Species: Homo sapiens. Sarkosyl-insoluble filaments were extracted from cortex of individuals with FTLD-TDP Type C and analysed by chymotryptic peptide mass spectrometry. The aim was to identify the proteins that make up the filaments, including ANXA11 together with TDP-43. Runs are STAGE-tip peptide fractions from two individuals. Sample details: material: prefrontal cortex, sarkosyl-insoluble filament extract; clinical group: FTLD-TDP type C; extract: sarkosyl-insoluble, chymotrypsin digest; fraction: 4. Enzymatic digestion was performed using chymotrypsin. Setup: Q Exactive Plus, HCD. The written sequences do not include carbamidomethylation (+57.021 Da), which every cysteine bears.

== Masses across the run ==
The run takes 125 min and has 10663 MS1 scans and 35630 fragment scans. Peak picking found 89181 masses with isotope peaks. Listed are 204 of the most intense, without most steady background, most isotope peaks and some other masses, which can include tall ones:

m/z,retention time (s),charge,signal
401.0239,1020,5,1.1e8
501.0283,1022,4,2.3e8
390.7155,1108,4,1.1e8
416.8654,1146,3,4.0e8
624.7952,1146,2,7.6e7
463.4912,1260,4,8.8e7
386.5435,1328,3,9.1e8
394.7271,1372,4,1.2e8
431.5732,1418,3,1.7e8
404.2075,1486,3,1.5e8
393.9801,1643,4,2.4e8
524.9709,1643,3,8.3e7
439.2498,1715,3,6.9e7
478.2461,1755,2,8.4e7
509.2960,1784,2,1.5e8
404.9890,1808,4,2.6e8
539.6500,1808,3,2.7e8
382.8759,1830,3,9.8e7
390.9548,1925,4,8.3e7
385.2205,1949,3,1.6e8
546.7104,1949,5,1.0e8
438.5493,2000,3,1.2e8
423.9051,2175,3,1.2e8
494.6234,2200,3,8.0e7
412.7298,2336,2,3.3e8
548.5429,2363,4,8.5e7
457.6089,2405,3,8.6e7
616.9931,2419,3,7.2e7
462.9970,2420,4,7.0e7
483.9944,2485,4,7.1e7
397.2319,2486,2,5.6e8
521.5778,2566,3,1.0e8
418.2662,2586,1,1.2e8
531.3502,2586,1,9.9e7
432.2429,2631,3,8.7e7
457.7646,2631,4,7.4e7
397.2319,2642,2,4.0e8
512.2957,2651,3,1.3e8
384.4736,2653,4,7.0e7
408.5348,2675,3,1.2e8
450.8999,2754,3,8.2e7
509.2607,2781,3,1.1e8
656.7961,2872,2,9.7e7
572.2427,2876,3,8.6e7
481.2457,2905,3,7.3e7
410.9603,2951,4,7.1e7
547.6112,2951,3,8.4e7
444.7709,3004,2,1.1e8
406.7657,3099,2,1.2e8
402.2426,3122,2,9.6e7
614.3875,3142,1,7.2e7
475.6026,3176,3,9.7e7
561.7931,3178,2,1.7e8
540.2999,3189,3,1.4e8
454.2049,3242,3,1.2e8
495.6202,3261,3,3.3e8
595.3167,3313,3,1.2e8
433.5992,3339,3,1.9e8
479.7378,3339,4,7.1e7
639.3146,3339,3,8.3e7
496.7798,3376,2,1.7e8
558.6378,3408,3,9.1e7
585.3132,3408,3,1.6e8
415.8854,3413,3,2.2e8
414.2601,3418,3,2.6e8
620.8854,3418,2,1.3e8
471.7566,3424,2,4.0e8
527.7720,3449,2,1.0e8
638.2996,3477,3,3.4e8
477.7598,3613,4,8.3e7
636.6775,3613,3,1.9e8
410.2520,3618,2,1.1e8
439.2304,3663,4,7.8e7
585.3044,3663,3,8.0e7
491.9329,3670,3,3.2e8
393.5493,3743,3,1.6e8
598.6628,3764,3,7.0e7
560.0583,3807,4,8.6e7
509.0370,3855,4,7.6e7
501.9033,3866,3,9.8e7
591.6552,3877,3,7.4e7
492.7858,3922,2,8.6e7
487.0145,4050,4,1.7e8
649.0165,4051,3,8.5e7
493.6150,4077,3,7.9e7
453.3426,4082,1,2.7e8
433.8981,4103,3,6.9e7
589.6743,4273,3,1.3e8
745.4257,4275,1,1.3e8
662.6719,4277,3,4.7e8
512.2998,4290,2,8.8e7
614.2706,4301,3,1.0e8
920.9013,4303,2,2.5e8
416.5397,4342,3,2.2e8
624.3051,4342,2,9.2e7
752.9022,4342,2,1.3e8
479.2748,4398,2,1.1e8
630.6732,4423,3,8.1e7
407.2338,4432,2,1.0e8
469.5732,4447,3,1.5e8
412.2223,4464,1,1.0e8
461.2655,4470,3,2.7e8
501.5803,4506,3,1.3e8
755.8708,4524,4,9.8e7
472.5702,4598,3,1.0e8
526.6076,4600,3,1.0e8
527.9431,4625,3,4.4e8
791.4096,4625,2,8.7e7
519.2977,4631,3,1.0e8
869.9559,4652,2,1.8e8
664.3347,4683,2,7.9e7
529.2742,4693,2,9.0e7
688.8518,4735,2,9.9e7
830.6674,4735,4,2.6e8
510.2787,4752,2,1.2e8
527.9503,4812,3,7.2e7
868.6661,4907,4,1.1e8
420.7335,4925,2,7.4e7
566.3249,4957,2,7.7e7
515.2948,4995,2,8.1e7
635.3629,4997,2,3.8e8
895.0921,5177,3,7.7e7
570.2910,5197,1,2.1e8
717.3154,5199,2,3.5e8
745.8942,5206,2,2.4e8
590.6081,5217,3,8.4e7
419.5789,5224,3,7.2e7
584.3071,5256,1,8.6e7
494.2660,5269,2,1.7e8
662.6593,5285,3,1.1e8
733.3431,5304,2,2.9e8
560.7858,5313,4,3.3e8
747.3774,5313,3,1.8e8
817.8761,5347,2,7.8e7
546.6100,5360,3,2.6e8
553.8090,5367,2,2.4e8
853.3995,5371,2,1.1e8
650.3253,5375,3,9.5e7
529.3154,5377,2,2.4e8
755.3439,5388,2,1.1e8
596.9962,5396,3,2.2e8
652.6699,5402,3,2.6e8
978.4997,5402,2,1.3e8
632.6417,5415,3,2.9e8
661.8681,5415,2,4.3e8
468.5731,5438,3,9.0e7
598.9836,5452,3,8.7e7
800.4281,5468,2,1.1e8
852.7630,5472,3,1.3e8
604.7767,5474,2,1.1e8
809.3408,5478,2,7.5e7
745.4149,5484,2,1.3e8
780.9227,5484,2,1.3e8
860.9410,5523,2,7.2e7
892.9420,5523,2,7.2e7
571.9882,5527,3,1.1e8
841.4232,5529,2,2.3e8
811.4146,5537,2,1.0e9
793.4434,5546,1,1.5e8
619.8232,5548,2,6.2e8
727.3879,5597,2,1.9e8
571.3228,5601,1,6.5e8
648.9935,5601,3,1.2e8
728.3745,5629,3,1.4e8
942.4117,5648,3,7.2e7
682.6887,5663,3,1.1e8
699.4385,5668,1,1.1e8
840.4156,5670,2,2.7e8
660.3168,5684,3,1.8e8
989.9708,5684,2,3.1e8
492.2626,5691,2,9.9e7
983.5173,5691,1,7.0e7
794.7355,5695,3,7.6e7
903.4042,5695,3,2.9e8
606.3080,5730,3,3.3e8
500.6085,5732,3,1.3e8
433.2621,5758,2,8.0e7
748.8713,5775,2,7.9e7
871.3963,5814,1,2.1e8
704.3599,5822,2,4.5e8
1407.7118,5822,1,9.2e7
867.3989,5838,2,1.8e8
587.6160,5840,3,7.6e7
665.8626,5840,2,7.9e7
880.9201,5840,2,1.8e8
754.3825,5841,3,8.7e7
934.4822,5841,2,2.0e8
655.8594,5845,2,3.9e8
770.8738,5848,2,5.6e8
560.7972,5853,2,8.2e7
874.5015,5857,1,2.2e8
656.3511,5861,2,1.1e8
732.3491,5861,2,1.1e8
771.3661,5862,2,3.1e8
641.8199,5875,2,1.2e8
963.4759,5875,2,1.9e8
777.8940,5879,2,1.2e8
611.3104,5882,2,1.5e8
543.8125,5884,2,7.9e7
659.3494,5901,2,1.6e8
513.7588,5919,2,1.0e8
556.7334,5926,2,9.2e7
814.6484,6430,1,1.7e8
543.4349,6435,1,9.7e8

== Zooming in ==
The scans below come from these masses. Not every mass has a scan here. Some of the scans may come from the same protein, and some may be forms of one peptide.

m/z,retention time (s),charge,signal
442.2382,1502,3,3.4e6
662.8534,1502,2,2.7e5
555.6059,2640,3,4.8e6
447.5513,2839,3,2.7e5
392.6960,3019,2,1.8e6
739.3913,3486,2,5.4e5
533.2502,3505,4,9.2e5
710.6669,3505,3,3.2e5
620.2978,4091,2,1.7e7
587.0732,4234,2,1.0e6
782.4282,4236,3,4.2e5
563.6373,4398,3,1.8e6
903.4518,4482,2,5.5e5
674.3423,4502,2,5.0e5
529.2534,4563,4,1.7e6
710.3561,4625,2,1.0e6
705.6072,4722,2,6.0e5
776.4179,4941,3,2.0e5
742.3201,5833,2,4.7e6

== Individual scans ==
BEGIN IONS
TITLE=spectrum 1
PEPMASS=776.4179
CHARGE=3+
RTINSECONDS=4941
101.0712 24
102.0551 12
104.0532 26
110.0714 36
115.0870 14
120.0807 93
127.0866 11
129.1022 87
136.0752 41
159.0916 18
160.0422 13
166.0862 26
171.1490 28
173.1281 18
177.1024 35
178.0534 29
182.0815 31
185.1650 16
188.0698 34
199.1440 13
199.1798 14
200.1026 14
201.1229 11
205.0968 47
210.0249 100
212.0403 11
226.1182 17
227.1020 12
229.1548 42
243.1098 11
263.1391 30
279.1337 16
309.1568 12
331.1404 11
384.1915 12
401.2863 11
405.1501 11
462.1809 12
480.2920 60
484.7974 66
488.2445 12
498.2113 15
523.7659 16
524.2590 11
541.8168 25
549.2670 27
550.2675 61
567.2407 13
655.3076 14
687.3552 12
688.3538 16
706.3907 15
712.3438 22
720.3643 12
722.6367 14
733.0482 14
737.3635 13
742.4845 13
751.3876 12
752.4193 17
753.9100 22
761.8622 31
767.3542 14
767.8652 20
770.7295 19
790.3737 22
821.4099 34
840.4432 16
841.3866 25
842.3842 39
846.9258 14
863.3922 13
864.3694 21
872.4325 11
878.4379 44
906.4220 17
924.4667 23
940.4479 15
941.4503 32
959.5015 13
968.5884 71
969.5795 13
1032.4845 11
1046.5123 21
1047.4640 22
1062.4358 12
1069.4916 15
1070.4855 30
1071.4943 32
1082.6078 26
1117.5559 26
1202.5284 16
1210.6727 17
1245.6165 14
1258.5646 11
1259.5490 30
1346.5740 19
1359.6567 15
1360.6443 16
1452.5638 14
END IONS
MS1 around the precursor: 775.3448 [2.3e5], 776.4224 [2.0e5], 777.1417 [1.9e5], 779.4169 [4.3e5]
Assignments:
401.29 y3 +RLL
742.48 y6 +NVK
968.59 y8 +PE
484.80 y8(2+)
1082.61 y9 +N
541.82 y9(2+)
1210.67 y10 +Q
753.91 y14(2+)
924.47 y17(2+) +PED
480.29 b4
706.39 b6 +PE
821.41 b7 +D
878.44 b8 +G
488.24 b9(2+) +P
1046.51 b10 +A
523.77 b10(2+)
1117.56 b11 +A
1245.62 b12 +Q
1359.66 b13 +N
550.27 b11-H2O(2+)
841.39 b16-H2O(2+)
770.73 precursor-NH3(3+)
226.12 int. GPA
567.24 int. PEDGPA
101.07 immonium Q
102.06 immonium E
Sequence: [Gln->pyro-Glu]-QRVIPEDGPAAQNPENVKRLL
Conf.: near certain
Lower-ranked matches: none found
Source protein: 2-oxoglutarate dehydrogenase complex component E1 (OGDH, Q02218)

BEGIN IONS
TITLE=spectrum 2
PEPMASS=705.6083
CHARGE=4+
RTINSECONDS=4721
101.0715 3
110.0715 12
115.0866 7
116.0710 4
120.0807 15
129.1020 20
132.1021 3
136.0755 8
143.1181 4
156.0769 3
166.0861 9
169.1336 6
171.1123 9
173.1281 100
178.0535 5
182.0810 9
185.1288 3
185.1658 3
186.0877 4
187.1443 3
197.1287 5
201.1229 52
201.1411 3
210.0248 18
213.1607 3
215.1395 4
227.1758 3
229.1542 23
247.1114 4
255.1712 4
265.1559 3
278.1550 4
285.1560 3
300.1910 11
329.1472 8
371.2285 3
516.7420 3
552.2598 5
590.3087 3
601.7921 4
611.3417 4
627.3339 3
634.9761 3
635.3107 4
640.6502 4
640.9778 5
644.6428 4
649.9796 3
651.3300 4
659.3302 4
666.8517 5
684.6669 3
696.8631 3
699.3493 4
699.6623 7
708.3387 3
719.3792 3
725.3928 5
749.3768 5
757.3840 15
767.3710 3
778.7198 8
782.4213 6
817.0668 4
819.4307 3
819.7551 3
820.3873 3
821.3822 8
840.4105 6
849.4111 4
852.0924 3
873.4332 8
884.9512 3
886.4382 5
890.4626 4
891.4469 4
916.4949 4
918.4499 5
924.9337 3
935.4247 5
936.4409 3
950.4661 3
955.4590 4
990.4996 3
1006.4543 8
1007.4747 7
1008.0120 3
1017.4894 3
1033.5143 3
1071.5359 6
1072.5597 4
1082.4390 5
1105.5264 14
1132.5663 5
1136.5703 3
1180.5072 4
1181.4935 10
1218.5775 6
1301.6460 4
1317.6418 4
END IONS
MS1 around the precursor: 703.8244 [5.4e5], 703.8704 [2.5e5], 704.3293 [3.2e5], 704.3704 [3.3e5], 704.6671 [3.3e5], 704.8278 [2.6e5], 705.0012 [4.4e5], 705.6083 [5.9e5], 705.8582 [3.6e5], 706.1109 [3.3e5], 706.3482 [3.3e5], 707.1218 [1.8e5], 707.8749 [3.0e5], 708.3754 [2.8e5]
Assignments:
182.08 y1 +Y
329.15 y2 +F
886.44 y7
1071.54 y9 +GK
1218.58 y10 +M[Oxidation]
1317.64 y11 +V
659.33 y11(2+)
757.38 y13(2+) +PV
950.47 y17(2+)
778.72 y21(3+)
840.41 y23(3+) +AN
873.43 y24(3+) +V
201.12 b2 +SL
300.19 b3 +V
371.23 b4 +A
767.37 y6-H2O
725.39 y13-CH4SO(2+)
1072.56 b21-H2O(2+)
173.13 a2
143.12 int. VA-CO
169.13 int. PV-CO
171.11 int. VA
185.17 int. LV-CO
186.09 int. AN
197.13 int. PV
213.16 int. LV
247.11 int. VM[Oxidation]
285.16 int. VAN
635.31 int. PSHLEA
101.07 immonium Q
110.07 immonium H
120.08 immonium F
136.08 immonium Y
Sequence: SLVANPSHLEAADPVVM[Oxidation]GKTKAEQFY isolated at M+1
Conf.: very likely
Lower-ranked matches: none found
Source protein: 2-oxoglutarate dehydrogenase complex component E1 (OGDH, Q02218)

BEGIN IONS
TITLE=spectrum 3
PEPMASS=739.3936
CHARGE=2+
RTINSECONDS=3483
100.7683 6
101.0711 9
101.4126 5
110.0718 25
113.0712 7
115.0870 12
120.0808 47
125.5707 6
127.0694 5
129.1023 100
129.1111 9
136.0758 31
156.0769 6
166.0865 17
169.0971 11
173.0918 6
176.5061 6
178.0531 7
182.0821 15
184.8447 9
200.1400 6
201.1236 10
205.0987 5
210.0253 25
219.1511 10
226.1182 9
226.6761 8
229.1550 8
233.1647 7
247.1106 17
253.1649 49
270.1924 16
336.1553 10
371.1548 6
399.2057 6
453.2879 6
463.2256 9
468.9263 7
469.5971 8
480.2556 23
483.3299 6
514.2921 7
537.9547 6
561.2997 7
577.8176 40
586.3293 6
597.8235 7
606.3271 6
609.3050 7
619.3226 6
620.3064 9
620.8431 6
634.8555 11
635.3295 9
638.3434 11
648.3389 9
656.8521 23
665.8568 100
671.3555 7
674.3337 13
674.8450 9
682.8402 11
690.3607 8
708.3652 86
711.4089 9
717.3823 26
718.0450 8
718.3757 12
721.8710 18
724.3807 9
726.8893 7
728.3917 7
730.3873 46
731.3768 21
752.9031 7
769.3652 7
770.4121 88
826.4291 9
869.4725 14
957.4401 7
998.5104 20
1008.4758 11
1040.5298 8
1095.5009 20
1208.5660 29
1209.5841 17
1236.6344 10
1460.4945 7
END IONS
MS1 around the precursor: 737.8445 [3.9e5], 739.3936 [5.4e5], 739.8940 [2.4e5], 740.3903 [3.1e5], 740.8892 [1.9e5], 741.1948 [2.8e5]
Assignments:
166.09 y1 +F
480.26 y4 +RGT
609.31 y5 +E
708.37 y6 +V
1008.48 y9 +GQD
1095.50 y10 +S
682.84 y12(2+) +RL
270.19 b2 +IR
770.41 b7
869.47 b8 +V
998.51 b9 +E
577.82 b10(2+) +R
606.33 b11(2+) +G
656.85 b12(2+) +T
463.23 y4-NH3
690.36 y6-H2O
674.33 y12-NH3(2+)
253.16 b2-NH3
453.29 b4-NH3
597.82 b11-NH3(2+)
648.34 b12-NH3(2+)
730.39 precursor-H2O(2+)
201.12 int. LS
101.07 immonium Q
120.08 immonium F
Sequence: IRLSGQDVERGTF
Conf.: near certain
Lower-ranked matches: none found
Source protein: 2-oxoglutarate dehydrogenase complex component E1 (OGDH, Q02218)

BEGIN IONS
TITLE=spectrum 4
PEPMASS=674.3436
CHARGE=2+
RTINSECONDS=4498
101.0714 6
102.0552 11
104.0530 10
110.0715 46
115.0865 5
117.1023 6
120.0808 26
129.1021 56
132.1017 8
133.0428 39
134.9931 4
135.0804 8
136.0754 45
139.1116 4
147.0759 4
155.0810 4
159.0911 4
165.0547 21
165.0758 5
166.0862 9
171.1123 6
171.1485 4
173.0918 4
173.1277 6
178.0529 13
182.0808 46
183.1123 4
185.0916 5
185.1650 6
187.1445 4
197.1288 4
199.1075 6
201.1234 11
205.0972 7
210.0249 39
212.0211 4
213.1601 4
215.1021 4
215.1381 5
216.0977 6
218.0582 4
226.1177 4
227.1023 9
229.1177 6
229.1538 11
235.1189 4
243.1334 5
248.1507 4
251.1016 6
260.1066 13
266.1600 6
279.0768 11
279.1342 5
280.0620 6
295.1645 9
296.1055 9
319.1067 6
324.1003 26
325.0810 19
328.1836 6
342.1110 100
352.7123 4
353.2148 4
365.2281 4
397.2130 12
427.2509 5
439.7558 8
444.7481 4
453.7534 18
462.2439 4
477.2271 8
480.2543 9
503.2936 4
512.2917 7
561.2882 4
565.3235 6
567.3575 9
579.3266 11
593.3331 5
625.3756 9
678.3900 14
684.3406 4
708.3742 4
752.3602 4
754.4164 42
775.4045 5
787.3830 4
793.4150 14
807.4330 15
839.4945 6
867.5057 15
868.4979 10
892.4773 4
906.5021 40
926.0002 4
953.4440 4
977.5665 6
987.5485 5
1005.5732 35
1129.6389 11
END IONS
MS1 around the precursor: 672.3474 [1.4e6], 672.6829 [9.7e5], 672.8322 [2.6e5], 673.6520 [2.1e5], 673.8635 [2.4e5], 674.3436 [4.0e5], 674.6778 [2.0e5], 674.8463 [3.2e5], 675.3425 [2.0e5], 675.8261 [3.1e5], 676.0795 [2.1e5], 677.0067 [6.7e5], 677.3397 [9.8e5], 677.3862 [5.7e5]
Assignments:
182.08 y1 +Y
342.11 y2 +C
266.16 b2 +HK
480.25 b4 +DV
579.33 b5 +V
678.39 b6 +V
793.42 b7 +D
397.21 b7(2+)
906.50 b8 +L
453.75 b8(2+)
1005.57 b9 +V
503.29 b9(2+)
324.10 y2-H2O
248.15 b2-H2O
462.24 b4-H2O
775.40 b7-H2O
444.75 b8-H2O(2+)
987.55 b9-H2O
328.18 int. VDL
427.25 int. VVDL
110.07 immonium H
133.04 immonium C(cam)
136.08 immonium Y
Sequence: HKDVVVDLVCY isolated at M+1
Conf.: near certain
Lower-ranked matches: none found
Source protein: 2-oxoglutarate dehydrogenase complex component E1 (OGDH, Q02218)

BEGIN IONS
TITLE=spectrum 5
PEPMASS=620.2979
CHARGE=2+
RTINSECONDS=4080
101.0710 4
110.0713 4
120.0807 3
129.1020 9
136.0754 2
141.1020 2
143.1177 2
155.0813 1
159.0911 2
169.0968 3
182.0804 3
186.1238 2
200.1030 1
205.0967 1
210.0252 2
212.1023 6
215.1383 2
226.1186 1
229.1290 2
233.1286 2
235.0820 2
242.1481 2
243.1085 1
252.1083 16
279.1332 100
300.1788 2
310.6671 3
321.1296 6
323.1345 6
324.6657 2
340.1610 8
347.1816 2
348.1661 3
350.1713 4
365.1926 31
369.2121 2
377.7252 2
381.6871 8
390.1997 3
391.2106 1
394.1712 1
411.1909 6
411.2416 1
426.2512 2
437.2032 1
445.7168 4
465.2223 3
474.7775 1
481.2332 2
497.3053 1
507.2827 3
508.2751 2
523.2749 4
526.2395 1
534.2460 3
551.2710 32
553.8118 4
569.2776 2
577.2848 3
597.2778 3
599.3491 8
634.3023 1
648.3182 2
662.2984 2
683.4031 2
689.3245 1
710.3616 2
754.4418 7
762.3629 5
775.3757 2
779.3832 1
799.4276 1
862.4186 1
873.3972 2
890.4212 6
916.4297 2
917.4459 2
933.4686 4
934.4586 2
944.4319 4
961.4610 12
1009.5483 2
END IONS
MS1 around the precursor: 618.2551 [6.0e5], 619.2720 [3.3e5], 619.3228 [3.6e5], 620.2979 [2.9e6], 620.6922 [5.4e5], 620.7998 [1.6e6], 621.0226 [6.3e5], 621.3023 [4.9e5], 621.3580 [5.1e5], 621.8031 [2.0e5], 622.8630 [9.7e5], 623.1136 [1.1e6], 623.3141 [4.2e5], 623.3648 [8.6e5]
Assignments:
182.08 y1 +Y
279.13 y2 +P
350.17 y3 +A
689.32 y6 +PNQ
252.11 b2 +NH
365.19 b3 +L
551.27 b4 +W
648.32 b5 +P
324.67 b5(2+)
762.36 b6 +N
381.69 b6(2+)
890.42 b7 +Q
445.72 b7(2+)
961.46 b8 +A
481.23 b8(2+)
235.08 b2-NH3
347.18 b3-H2O
348.17 b3-NH3
534.25 b4-NH3
873.40 b7-NH3
437.20 b7-NH3(2+)
944.43 b8-NH3
523.27 a4
933.47 a8
141.10 int. AP-CO
169.10 int. AP
200.10 int. QA
212.10 int. PN
243.11 int. NQ
340.16 int. PNQ
526.24 int. WPNQ
101.07 immonium Q
110.07 immonium H
136.08 immonium Y
159.09 immonium W
Sequence: NHLWPNQAPY
Conf.: near certain
Lower-ranked matches: none found
Source protein: 2-oxoglutarate dehydrogenase complex component E1 (OGDH, Q02218)

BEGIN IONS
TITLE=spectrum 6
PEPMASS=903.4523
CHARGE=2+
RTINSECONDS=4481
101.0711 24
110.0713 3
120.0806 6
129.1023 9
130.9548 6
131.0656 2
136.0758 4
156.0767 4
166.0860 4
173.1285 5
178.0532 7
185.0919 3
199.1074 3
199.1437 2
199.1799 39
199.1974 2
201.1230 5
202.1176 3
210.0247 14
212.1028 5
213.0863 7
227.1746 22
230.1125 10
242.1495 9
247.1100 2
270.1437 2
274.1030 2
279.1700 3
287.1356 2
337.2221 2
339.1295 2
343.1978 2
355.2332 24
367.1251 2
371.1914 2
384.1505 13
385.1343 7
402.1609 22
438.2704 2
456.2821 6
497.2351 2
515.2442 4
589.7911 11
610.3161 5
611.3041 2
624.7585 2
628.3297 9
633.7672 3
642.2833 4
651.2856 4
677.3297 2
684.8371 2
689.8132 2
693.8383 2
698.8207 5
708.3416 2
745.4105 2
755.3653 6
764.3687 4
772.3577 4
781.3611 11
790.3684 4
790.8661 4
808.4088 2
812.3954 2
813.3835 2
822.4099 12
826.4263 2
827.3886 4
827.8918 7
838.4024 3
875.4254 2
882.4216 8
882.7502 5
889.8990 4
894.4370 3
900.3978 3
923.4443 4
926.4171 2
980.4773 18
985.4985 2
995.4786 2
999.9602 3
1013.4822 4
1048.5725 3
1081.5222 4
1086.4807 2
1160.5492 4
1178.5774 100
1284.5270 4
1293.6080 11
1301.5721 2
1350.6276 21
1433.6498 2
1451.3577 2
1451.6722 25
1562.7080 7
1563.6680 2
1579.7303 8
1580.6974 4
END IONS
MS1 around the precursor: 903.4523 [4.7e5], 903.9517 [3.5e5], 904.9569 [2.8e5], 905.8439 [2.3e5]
Assignments:
166.09 y1 +F
279.17 y2 +I
822.41 y8
980.48 y10 +GT
1081.52 y11 +T
1178.58 y12 +P
589.79 y12(2+)
1293.61 y13 +D
1350.63 y14 +G
1451.67 y15 +T
1579.73 y16 +Q
790.37 y16(2+)
227.17 b2 +II
355.23 b3 +Q
456.28 b4 +T
628.33 b6 +GD
826.43 b8 +PT
764.37 b16(2+)
1433.65 y15-H2O
1562.71 y16-NH3
781.36 y16-H2O(2+)
838.40 y17-NH3(2+)
337.22 b3-H2O
438.27 b4-H2O
610.32 b6-H2O
611.30 b6-NH3
808.41 b8-H2O
755.37 b16-H2O(2+)
812.40 b17-NH3(2+)
199.18 a2
173.13 int. SI-CO
185.09 int. DP-CO
199.11 int. PT
201.12 int. SI
202.12 int. QT-CO
212.10 int. QT-H2O
213.09 int. DP
230.11 int. QT
242.15 int. IQ
274.10 int. TGD
287.14 int. QTG
343.20 int. IQT
402.16 int. QTGD
101.07 immonium Q
120.08 immonium F
790.87 y16(2+) 13C
Sequence: IIQTGDPTGTGRGGESIF
Conf.: near certain
Lower-ranked matches: none found
Source protein: Peptidyl-prolyl cis-trans isomerase-like 4 (PPIL4, Q8WUA2)

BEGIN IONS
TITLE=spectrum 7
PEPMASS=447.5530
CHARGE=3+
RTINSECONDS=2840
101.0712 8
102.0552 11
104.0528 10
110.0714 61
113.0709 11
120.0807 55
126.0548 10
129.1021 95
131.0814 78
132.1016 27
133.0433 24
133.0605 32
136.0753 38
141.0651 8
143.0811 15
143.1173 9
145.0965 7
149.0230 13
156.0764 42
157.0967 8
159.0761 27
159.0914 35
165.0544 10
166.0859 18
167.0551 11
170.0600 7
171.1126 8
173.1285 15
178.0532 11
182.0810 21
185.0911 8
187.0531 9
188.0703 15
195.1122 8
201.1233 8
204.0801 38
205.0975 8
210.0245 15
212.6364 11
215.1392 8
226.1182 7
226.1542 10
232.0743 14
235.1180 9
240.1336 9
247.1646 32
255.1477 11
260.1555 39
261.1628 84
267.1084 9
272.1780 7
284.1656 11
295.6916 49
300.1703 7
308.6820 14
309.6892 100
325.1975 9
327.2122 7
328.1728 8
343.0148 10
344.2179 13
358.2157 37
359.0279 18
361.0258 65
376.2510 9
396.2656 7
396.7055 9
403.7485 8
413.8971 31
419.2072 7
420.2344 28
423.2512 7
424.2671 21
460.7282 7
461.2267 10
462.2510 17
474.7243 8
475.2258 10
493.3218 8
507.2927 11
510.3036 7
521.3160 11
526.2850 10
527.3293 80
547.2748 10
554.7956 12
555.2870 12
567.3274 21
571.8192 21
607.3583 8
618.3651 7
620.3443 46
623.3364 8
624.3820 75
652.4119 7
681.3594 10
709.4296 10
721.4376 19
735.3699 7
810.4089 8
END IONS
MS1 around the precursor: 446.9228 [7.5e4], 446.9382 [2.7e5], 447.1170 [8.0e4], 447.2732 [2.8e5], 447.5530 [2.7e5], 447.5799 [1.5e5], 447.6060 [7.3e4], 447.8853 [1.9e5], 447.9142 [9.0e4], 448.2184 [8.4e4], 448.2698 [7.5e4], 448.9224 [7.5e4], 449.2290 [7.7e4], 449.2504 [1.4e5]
Assignments:
156.08 y1 +H
255.15 y2 +V
567.33 y5 +PKS
284.17 y5(2+)
681.36 y6 +N
810.41 y7 +E
462.25 y8(2+) +L
555.29 y9(2+) +W
232.07 b2 +CA
396.71 y7-H2O(2+)
133.04 a1
204.08 a2
102.06 immonium E
110.07 immonium H
159.09 immonium W
Sequence: CAWLENPKSVH
Conf.: very likely
Lower-ranked matches: none found
Source protein: 2-oxoglutarate dehydrogenase complex component E1 (OGDH, Q02218)

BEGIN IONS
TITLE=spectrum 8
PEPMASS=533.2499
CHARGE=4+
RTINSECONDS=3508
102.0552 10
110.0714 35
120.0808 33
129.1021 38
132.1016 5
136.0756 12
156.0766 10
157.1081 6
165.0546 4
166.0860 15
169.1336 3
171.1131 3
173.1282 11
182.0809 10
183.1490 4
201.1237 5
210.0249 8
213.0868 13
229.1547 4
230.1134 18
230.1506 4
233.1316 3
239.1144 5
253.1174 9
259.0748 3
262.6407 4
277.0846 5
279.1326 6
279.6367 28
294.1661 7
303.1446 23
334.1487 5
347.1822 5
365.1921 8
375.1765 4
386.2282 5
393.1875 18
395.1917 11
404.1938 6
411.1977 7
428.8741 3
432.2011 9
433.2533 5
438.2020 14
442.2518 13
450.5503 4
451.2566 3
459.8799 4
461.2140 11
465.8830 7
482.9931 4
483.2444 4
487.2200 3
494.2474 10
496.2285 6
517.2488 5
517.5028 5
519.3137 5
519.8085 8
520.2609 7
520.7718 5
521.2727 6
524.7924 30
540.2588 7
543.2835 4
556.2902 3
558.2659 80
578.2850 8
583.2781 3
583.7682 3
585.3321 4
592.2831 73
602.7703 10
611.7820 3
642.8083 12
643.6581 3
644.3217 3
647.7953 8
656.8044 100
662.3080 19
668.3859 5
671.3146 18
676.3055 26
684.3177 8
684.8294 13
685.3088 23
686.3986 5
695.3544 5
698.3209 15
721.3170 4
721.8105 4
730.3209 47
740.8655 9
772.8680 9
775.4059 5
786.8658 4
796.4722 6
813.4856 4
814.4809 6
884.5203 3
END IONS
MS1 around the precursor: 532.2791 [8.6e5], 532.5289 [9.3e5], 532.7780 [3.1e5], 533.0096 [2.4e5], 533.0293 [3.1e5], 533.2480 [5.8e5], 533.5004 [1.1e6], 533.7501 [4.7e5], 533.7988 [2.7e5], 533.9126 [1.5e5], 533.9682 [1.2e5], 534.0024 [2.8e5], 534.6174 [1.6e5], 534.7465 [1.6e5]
Assignments:
166.09 y1 +F
303.14 y2 +H
404.19 y3 +T
461.21 y4 +G
558.27 y5 +P
279.64 y5(2+)
294.17 b2 +RH
520.26 b4 +PE
592.28 b10(2+)
395.19 b10(3+)
656.80 b11(2+) +E
438.20 b11(3+)
730.32 b12(2+) +M[Oxidation]
487.22 b12(3+)
786.87 b13(2+) +L
540.26 y5-H2O
583.28 b10-H2O(2+)
583.77 b10-NH3(2+)
647.80 b11-H2O(2+)
721.32 b12-H2O(2+)
721.81 b12-NH3(2+)
517.25 precursor-CH4SO(4+)
239.11 int. TH
259.07 int. EM[Oxidation]-H2O
277.08 int. EM[Oxidation]
393.19 int. PGTH
102.06 immonium E
110.07 immonium H
120.08 immonium F
517.50 precursor-CH4SO(4+) 13C
Sequence: RHPEARSSFDEM[Oxidation]LPGTHF
Conf.: near certain
Lower-ranked matches: none found
Source protein: 2-oxoglutarate dehydrogenase complex component E1 (OGDH, Q02218)

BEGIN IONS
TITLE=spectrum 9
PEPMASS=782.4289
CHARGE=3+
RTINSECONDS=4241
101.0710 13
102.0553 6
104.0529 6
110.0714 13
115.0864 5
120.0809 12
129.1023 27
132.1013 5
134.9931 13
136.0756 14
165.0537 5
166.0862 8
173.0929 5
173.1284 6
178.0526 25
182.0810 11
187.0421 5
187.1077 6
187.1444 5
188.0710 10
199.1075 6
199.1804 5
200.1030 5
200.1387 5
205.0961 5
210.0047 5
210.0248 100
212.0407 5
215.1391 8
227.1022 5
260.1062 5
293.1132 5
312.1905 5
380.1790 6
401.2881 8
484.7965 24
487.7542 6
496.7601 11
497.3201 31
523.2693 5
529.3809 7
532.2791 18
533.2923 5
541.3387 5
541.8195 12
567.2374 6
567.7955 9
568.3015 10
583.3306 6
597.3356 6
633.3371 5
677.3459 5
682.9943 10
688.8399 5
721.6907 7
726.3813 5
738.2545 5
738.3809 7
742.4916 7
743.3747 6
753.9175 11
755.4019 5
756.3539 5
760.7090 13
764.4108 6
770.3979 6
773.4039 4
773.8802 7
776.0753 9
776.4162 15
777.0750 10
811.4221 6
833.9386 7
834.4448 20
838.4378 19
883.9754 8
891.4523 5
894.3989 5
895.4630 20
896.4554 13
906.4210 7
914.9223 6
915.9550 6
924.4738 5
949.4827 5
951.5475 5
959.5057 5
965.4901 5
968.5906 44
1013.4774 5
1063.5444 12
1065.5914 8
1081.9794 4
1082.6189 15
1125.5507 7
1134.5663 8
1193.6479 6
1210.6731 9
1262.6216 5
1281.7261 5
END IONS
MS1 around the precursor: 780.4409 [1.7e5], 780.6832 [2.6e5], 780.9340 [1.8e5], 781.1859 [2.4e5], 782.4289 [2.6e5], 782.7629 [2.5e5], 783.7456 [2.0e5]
Assignments:
132.10 y1 +L
401.29 y3 +RL
529.38 y4 +K
742.49 y6 +NV
968.59 y8 +PE
484.80 y8(2+)
1082.62 y9 +N
541.82 y9(2+)
1210.67 y10 +Q
1281.73 y11 +A
753.92 y14(2+) +GPA
811.42 y15(2+) +D
924.47 y17(2+) +PE
497.32 b4
838.44 b7 +PED
895.46 b8 +G
496.76 b9(2+) +P
1063.54 b10 +A
532.28 b10(2+)
567.80 b11(2+) +A
688.84 b13(2+) +QN
951.55 y8-NH3
1065.59 y9-NH3
1193.65 y10-NH3
597.34 y10-NH3(2+)
915.96 y17-NH3(2+)
487.75 b9-H2O(2+)
523.27 b10-H2O(2+)
101.07 a1
776.42 precursor-NH3(3+)
567.24 int. PEDGPA
102.06 immonium E
568.30 b11(2+) 13C
Sequence: QRVIPEDGPAAQNPENVKRLL isolated at M+1
Conf.: near certain
Lower-ranked matches: none found
Source protein: 2-oxoglutarate dehydrogenase complex component E1 (OGDH, Q02218)

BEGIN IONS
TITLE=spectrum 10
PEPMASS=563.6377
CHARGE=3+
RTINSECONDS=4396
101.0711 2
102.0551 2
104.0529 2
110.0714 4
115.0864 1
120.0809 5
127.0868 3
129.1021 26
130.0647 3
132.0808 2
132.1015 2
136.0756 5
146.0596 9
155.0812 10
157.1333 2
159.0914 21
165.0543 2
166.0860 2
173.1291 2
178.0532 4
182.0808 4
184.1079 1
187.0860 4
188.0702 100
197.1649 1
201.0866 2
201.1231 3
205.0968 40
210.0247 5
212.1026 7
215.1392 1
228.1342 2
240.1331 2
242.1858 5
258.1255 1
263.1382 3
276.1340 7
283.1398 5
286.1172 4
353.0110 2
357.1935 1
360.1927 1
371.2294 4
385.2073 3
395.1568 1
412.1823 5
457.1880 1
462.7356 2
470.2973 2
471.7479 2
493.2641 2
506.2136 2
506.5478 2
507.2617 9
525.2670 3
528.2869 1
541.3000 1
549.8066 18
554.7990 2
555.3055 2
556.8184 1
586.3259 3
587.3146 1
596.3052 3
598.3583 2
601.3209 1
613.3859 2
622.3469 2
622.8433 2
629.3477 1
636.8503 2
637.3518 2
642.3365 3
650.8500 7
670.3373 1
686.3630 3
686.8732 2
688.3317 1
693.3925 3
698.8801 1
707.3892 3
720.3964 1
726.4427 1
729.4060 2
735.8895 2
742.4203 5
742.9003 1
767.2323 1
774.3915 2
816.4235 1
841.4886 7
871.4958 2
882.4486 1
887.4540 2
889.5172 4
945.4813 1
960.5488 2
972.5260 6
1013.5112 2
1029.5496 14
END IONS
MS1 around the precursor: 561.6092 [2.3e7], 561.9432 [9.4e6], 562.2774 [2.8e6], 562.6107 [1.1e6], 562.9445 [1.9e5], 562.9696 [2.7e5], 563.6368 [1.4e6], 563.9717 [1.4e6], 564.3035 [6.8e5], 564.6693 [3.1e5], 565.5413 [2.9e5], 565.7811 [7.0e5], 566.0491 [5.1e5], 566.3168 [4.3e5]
Assignments:
205.10 y1 +W
276.13 y2 +A
242.19 b2 +LK
371.23 b3 +E
470.30 b4 +V
598.36 b5 +Q
726.44 b6 +K
889.52 b7 +Y
586.33 b10(2+) +PNA
650.85 b11(2+) +E
707.39 b12(2+) +L
742.90 b13(2+) +A
187.09 y1-H2O
258.13 y2-H2O
871.50 b7-H2O
642.34 b11-NH3(2+)
698.88 b12-NH3(2+)
283.14 int. PNA
385.21 int. AELA
412.18 int. PNAE
525.27 int. PNAEL
596.31 int. PNAELA
101.07 immonium Q
102.06 immonium E
136.08 immonium Y
159.09 immonium W
Sequence: LKEVQKYPNAELAW
Conf.: near certain
Lower-ranked matches: none found
Source protein: 2-oxoglutarate dehydrogenase complex component E1 (OGDH, Q02218)

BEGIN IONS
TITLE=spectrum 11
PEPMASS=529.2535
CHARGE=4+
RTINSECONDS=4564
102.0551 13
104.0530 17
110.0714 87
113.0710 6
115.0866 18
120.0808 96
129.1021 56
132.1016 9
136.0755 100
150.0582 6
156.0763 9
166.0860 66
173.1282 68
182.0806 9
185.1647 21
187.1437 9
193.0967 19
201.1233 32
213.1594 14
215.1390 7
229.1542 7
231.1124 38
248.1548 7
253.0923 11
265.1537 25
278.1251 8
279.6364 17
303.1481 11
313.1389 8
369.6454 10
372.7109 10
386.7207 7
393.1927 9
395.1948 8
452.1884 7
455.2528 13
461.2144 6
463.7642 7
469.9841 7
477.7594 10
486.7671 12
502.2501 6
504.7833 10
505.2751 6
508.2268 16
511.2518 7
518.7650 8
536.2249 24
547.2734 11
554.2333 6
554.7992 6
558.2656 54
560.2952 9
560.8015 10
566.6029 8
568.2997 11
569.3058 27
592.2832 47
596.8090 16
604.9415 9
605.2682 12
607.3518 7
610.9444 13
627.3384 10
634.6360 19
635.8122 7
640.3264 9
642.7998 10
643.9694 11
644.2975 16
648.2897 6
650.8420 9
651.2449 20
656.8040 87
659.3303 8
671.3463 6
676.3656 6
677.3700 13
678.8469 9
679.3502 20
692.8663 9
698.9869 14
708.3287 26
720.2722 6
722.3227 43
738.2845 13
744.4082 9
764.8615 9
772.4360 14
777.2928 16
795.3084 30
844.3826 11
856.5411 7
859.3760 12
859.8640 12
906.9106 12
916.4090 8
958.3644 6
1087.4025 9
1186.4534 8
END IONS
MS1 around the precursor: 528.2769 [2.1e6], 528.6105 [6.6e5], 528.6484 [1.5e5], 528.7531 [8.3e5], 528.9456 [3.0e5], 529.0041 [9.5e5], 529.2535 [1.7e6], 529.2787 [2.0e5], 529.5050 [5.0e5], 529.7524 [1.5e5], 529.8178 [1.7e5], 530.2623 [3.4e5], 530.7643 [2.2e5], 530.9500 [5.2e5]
Compared with scan 8, this peptide measures about 15.99 Da lighter. Recurring here: that scan's b10(2+), b10(3+), b11(2+), y1, y2, y4, y5 and y5(2+). Shifted by that mass, divided by the ion's charge: scan 8's b12(2+) to 722.32.
Assignments:
166.09 y1 +F
303.15 y2 +H
461.21 y4 +GT
231.11 y4(2+)
558.27 y5 +P
279.64 y5(2+)
671.35 y6 +L
592.28 b10(2+)
395.19 b10(3+)
656.80 b11(2+) +E
722.32 b12(2+) +M
502.25 b4-H2O
648.29 b11-NH3(2+)
102.06 immonium E
104.05 immonium M
110.07 immonium H
120.08 immonium F
Sequence: RHPEARSSFDEMLPGTHF
Conf.: very likely
Lower-ranked matches: none found
Source protein: 2-oxoglutarate dehydrogenase complex component E1 (OGDH, Q02218)

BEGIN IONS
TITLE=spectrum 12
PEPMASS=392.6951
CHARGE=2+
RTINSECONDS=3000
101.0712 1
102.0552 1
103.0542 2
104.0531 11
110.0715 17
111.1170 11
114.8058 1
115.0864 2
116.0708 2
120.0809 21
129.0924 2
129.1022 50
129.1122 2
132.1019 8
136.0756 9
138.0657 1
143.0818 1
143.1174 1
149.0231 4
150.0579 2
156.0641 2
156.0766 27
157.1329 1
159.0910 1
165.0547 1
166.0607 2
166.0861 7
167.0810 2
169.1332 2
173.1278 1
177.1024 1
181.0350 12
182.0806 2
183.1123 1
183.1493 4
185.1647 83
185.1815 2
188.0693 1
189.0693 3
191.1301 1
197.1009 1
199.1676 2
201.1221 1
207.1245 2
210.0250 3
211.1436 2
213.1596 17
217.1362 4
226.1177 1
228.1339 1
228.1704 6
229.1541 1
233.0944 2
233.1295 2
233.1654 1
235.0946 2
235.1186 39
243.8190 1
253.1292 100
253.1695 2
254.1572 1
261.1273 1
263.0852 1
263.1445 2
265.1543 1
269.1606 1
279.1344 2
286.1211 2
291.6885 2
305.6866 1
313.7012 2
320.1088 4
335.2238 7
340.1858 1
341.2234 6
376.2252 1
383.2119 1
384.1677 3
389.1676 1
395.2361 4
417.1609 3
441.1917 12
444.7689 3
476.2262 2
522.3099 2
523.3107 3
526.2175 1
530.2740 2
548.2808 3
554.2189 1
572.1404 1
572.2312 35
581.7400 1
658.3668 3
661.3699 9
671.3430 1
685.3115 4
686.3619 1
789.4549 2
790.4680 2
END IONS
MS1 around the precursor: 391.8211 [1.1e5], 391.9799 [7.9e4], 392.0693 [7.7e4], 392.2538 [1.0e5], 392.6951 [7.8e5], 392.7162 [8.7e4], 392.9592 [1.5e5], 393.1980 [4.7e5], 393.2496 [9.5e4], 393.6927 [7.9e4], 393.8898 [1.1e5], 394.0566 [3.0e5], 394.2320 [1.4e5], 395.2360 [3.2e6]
Assignments:
156.08 y1 +H
253.13 y2 +P
384.17 y3 +M
441.19 y4 +G
572.23 y5 +M
685.31 y6 +I
213.16 b2 +VI
138.07 y1-H2O
235.12 y2-H2O
383.21 b4-H2O
185.16 a2
189.07 int. MG
286.12 int. GMP
320.11 int. MGM
417.16 int. MGMP
104.05 immonium M
110.07 immonium H
Sequence: VIMGMPH
Conf.: near certain
Lower-ranked matches: none found
Source protein: 2-oxoglutarate dehydrogenase complex component E1 (OGDH, Q02218)

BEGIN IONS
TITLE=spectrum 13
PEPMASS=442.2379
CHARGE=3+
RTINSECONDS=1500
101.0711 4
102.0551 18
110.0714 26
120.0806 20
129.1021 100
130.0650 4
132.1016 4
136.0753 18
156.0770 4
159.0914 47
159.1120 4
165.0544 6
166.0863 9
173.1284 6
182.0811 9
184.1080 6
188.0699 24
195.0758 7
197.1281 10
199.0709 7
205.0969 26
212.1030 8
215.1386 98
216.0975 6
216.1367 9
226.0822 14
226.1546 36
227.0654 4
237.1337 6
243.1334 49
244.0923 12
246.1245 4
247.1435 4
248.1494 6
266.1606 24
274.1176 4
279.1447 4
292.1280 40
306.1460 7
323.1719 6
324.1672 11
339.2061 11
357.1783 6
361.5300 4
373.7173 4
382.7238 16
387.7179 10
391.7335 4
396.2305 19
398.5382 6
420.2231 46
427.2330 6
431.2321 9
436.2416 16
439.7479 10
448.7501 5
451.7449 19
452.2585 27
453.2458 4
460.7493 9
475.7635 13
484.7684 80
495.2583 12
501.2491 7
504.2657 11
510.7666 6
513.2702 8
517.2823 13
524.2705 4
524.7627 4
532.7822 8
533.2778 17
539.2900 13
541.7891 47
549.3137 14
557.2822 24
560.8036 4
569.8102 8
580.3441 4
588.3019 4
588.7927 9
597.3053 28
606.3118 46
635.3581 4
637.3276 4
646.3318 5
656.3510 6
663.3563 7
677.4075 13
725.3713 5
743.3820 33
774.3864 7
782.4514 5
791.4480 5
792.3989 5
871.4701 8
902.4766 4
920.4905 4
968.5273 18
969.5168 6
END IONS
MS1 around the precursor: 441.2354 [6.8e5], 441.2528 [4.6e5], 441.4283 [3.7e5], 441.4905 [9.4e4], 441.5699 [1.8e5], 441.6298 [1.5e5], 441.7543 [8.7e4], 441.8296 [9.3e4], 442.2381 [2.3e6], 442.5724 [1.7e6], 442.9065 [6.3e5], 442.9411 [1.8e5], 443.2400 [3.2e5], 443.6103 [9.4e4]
Assignments:
205.10 y1 +W
292.13 y2 +S
420.22 y3 +K
557.28 y4 +H
279.14 y4(2+)
656.35 y5 +V
743.38 y6 +S
871.47 y7 +K
436.24 y7(2+)
968.53 y8 +P
484.77 y8(2+)
541.79 y9(2+) +N
361.53 y9(3+)
606.31 y10(2+) +E
243.13 b2 +LE
357.18 b3 +N
453.25 b8(2+)
560.80 b10(2+) +KS
274.12 y2-H2O
725.37 y6-H2O
427.23 y7-H2O(2+)
475.76 y8-H2O(2+)
532.78 y9-H2O(2+)
533.28 y9-NH3(2+)
597.31 y10-H2O(2+)
215.14 a2
184.11 int. NP-CO
212.10 int. NP
216.10 int. EN-CO
226.08 int. EN-H2O
226.15 int. PK
237.13 int. VH
244.09 int. EN
266.16 int. HK
324.17 int. SVH
452.26 int. KSVH
549.31 int. PKSVH
677.41 int. PKSVHK
102.06 immonium E
110.07 immonium H
159.09 immonium W
Sequence: LENPKSVHKSW
Conf.: near certain
Lower-ranked matches: none found
Source protein: 2-oxoglutarate dehydrogenase complex component E1 (OGDH, Q02218)

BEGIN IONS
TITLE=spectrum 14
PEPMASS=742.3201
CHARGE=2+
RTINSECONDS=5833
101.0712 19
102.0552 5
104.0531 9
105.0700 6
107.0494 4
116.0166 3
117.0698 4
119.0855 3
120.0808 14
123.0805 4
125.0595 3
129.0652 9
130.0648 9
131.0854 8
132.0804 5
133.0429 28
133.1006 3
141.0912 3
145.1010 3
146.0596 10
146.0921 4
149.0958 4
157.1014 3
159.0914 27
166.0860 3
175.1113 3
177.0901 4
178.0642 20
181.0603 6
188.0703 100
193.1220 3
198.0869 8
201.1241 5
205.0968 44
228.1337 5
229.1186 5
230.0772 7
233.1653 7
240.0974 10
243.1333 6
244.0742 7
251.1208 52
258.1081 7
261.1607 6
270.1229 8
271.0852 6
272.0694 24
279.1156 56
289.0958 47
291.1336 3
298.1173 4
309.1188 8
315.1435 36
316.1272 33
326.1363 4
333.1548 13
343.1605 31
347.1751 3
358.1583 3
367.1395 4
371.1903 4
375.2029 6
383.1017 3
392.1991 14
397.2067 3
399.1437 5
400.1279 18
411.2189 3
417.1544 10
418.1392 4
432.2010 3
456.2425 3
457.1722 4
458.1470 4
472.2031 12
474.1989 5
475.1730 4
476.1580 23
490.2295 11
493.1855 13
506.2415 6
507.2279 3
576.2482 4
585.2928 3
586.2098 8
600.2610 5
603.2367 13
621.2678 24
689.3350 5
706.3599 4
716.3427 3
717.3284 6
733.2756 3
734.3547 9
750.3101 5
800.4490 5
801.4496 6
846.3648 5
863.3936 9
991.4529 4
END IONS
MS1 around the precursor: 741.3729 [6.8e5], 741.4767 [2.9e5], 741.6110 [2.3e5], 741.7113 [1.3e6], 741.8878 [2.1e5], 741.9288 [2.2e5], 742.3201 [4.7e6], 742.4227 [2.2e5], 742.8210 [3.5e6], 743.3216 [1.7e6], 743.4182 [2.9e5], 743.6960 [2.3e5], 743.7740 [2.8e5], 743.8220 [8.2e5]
Assignments:
205.10 y1 +W
333.15 y2 +Q
493.19 y3 +C
279.12 b2 +MF
392.20 b3 +I
506.24 b4 +N
621.27 b5 +D
734.35 b6 +L
863.39 b7 +E
991.45 b8 +Q
315.14 y2-H2O
316.13 y2-NH3
475.17 y3-H2O
476.16 y3-NH3
603.24 y4-H2O
716.34 b6-H2O
717.33 b6-NH3
846.36 b7-NH3
251.12 a2
706.36 a6
343.16 int. IND
358.16 int. DLE
371.19 int. LEQ
375.20 int. FIN
400.13 int. EQC-H2O
417.15 int. QCQ
418.14 int. EQC
456.24 int. INDL
472.20 int. NDLE
490.23 int. FIND
101.07 immonium Q
102.06 immonium E
104.05 immonium M
120.08 immonium F
133.04 immonium C(cam)
159.09 immonium W
Sequence: MFINDLEQCQW
Conf.: near certain
Lower-ranked matches: none found
Source protein: 2-oxoglutarate dehydrogenase complex component E1 (OGDH, Q02218)

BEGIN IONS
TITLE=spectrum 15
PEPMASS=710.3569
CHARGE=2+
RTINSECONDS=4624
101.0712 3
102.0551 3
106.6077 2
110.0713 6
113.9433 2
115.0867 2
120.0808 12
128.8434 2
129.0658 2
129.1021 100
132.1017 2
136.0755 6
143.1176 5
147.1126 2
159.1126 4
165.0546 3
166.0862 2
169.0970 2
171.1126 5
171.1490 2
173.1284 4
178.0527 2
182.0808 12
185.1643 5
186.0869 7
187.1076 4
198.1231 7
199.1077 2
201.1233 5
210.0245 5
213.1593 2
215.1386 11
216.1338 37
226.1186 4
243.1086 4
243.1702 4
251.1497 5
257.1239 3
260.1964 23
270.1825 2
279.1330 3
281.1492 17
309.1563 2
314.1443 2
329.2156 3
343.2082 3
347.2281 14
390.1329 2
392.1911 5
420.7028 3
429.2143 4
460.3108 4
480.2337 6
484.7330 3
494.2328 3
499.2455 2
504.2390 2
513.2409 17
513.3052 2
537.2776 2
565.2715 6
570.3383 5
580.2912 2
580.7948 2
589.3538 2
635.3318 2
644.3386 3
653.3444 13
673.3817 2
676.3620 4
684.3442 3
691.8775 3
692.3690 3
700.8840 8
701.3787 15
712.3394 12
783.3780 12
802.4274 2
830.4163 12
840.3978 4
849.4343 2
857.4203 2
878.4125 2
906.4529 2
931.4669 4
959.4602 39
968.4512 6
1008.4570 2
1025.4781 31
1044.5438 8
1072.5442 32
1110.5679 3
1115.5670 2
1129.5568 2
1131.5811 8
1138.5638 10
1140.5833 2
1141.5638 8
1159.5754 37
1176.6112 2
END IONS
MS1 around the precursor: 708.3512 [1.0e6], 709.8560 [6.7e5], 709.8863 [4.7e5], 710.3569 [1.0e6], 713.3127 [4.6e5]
Assignments:
182.08 y1 +Y
281.15 y2 +V
251.15 b2 +LH
494.23 b5 +GDA
565.27 b6 +A
712.34 b7 +F
783.38 b8 +A
392.19 b8(2+)
840.40 b9 +G
420.70 b9(2+)
968.45 b10 +Q
484.73 b10(2+)
1025.48 b11 +G
513.24 b11(2+)
1138.56 b12 +I
1008.46 b11-NH3
504.24 b11-H2O(2+)
537.28 a6
684.34 a7
1110.57 a12
243.11 int. GQG
257.12 int. AGQ
270.18 int. GIV
314.14 int. AGQG
101.07 immonium Q
110.07 immonium H
120.08 immonium F
136.08 immonium Y
Sequence: LHGDAAFAGQGIVY isolated at M+1
Conf.: near certain
Lower-ranked matches: none found
Source protein: 2-oxoglutarate dehydrogenase complex component E1 (OGDH, Q02218)

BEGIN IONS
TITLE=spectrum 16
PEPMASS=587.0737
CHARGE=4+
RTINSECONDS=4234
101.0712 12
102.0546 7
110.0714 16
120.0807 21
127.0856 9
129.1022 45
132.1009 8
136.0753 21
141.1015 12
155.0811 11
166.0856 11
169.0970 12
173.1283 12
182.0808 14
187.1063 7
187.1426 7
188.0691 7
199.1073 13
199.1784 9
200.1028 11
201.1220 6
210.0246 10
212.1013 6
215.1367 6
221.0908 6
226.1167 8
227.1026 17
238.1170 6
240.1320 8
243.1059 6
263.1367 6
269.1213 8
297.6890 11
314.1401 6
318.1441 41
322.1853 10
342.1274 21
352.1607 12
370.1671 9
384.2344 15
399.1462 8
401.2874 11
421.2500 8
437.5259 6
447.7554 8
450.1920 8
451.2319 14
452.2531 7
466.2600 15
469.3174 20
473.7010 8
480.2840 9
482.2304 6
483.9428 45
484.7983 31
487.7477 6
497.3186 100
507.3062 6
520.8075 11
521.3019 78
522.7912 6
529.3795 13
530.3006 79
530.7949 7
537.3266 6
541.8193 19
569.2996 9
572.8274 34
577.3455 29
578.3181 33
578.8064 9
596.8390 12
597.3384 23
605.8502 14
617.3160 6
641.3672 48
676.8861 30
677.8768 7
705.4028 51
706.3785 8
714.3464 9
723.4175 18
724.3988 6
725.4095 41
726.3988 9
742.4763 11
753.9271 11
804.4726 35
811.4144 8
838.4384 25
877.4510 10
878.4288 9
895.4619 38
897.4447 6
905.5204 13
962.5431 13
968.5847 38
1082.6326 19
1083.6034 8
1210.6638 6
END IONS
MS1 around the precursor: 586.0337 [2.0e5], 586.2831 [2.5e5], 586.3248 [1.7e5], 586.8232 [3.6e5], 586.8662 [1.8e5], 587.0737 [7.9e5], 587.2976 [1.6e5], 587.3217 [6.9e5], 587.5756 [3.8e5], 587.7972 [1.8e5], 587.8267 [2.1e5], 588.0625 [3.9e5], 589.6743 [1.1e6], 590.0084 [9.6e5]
Assignments:
132.10 y1 +L
401.29 y3 +RL
529.38 y4 +K
968.58 y8
484.80 y8(2+)
1082.63 y9 +N
541.82 y9(2+)
605.85 y10(2+) +Q
641.37 y11(2+) +A
676.89 y12(2+) +A
725.41 y13(2+) +P
483.94 y13(3+)
753.93 y14(2+) +G
384.23 b3 +QRV
497.32 b4 +I
297.69 b5(2+) +P
723.42 b6 +E
838.44 b7 +D
895.46 b8 +G
596.84 y10-H2O(2+)
597.34 y10-NH3(2+)
577.35 b5-NH3
705.40 b6-H2O
706.38 b6-NH3
877.45 b8-H2O
878.43 b8-NH3
101.07 a1
127.09 int. GP-CO
141.10 int. PA-CO
155.08 int. GP
169.10 int. PA
199.11 int. PE-CO
200.10 int. AQ
212.10 int. NP
226.12 int. GPA
227.10 int. PE
240.13 int. PAA
342.13 int. PED
102.05 immonium E
Sequence: QRVIPEDGPAAQNPENVKRLL isolated at M+1
Conf.: near certain
Lower-ranked matches: none found
Source protein: 2-oxoglutarate dehydrogenase complex component E1 (OGDH, Q02218)

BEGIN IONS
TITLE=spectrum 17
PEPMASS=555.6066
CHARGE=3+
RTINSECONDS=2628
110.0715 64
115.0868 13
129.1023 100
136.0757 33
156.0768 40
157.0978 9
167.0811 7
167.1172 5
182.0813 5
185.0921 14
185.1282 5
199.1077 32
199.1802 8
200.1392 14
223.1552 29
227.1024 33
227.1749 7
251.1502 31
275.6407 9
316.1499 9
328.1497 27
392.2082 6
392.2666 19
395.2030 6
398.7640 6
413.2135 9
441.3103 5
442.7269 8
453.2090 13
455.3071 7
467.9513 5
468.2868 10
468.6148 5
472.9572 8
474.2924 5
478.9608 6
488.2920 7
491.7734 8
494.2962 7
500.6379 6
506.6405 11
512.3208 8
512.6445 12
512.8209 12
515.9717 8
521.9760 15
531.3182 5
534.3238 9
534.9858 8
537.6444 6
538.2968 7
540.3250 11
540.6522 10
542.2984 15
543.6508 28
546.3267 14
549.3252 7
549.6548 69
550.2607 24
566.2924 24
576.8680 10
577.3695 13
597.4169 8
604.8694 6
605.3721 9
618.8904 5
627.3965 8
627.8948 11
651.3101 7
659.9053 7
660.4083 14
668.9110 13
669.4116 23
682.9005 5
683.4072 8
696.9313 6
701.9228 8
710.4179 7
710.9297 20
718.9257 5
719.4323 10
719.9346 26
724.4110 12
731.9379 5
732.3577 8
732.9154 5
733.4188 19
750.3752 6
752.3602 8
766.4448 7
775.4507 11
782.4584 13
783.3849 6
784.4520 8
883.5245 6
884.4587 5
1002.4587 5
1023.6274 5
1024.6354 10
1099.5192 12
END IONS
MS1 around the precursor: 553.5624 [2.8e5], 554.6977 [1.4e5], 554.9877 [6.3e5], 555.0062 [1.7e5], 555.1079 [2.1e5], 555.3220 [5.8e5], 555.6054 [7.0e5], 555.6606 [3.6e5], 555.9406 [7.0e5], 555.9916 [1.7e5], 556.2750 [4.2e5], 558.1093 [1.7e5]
Assignments:
156.08 y1 +H
413.21 y4 +GTV
275.64 y5(2+) +H
752.36 y7 +TT
1002.46 y9 +SY
1099.52 y10 +P
550.26 y10(2+)
251.15 b2 +HL
453.21 b4 +SD
566.29 b5 +L
750.38 b7 +PS
395.20 y4-H2O
732.36 b7-H2O
223.16 a2
538.30 a5
316.15 int. LSD
110.07 immonium H
136.08 immonium Y
Sequence: HLSDLPSYTTHGTVH
Conf.: near certain
Lower-ranked matches: none found
Source protein: 2-oxoglutarate dehydrogenase complex component E1 (OGDH, Q02218)

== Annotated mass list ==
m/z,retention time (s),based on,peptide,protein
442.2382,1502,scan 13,LENPKSVHKSW,OGDH
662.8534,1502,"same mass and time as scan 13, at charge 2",LENPKSVHKSW,OGDH
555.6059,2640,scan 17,HLSDLPSYTTHGTVH,OGDH
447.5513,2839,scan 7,CAWLENPKSVH,OGDH
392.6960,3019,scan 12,VIMGMPH,OGDH
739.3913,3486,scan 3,IRLSGQDVERGTF,OGDH
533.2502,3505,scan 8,RHPEARSSFDEM[Oxidation]LPGTHF,OGDH
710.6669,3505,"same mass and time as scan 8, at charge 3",RHPEARSSFDEM[Oxidation]LPGTHF,OGDH
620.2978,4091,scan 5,NHLWPNQAPY,OGDH
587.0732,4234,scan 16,QRVIPEDGPAAQNPENVKRLL isolated at M+1,OGDH
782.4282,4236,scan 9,QRVIPEDGPAAQNPENVKRLL isolated at M+1,OGDH
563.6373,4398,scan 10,LKEVQKYPNAELAW,OGDH
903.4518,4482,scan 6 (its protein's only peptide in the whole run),IIQTGDPTGTGRGGESIF,PPIL4 (rests on one peptide)
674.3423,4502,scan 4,HKDVVVDLVCY isolated at M+1,OGDH
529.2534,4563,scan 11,RHPEARSSFDEMLPGTHF,OGDH
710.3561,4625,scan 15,LHGDAAFAGQGIVY isolated at M+1,OGDH
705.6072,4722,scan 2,SLVANPSHLEAADPVVM[Oxidation]GKTKAEQFY isolated at M+1,OGDH
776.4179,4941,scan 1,[Gln->pyro-Glu]-QRVIPEDGPAAQNPENVKRLL,OGDH
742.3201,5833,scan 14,MFINDLEQCQW,OGDH

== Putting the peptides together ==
- Scans 1, 2, 3, 4, 5, 7, 8, 9, 10, 11, 12, 13, 14, 15, 16 and 17: 13 peptides of 2-oxoglutarate dehydrogenase complex component E1 (OGDH, Q02218). These scans cover residues 63-76, 223-233, 305-311, 369-394, 408-421, 425-439, 498-508, 671-683, 704-713, 864-902 and 942-955 of its 1023 residues.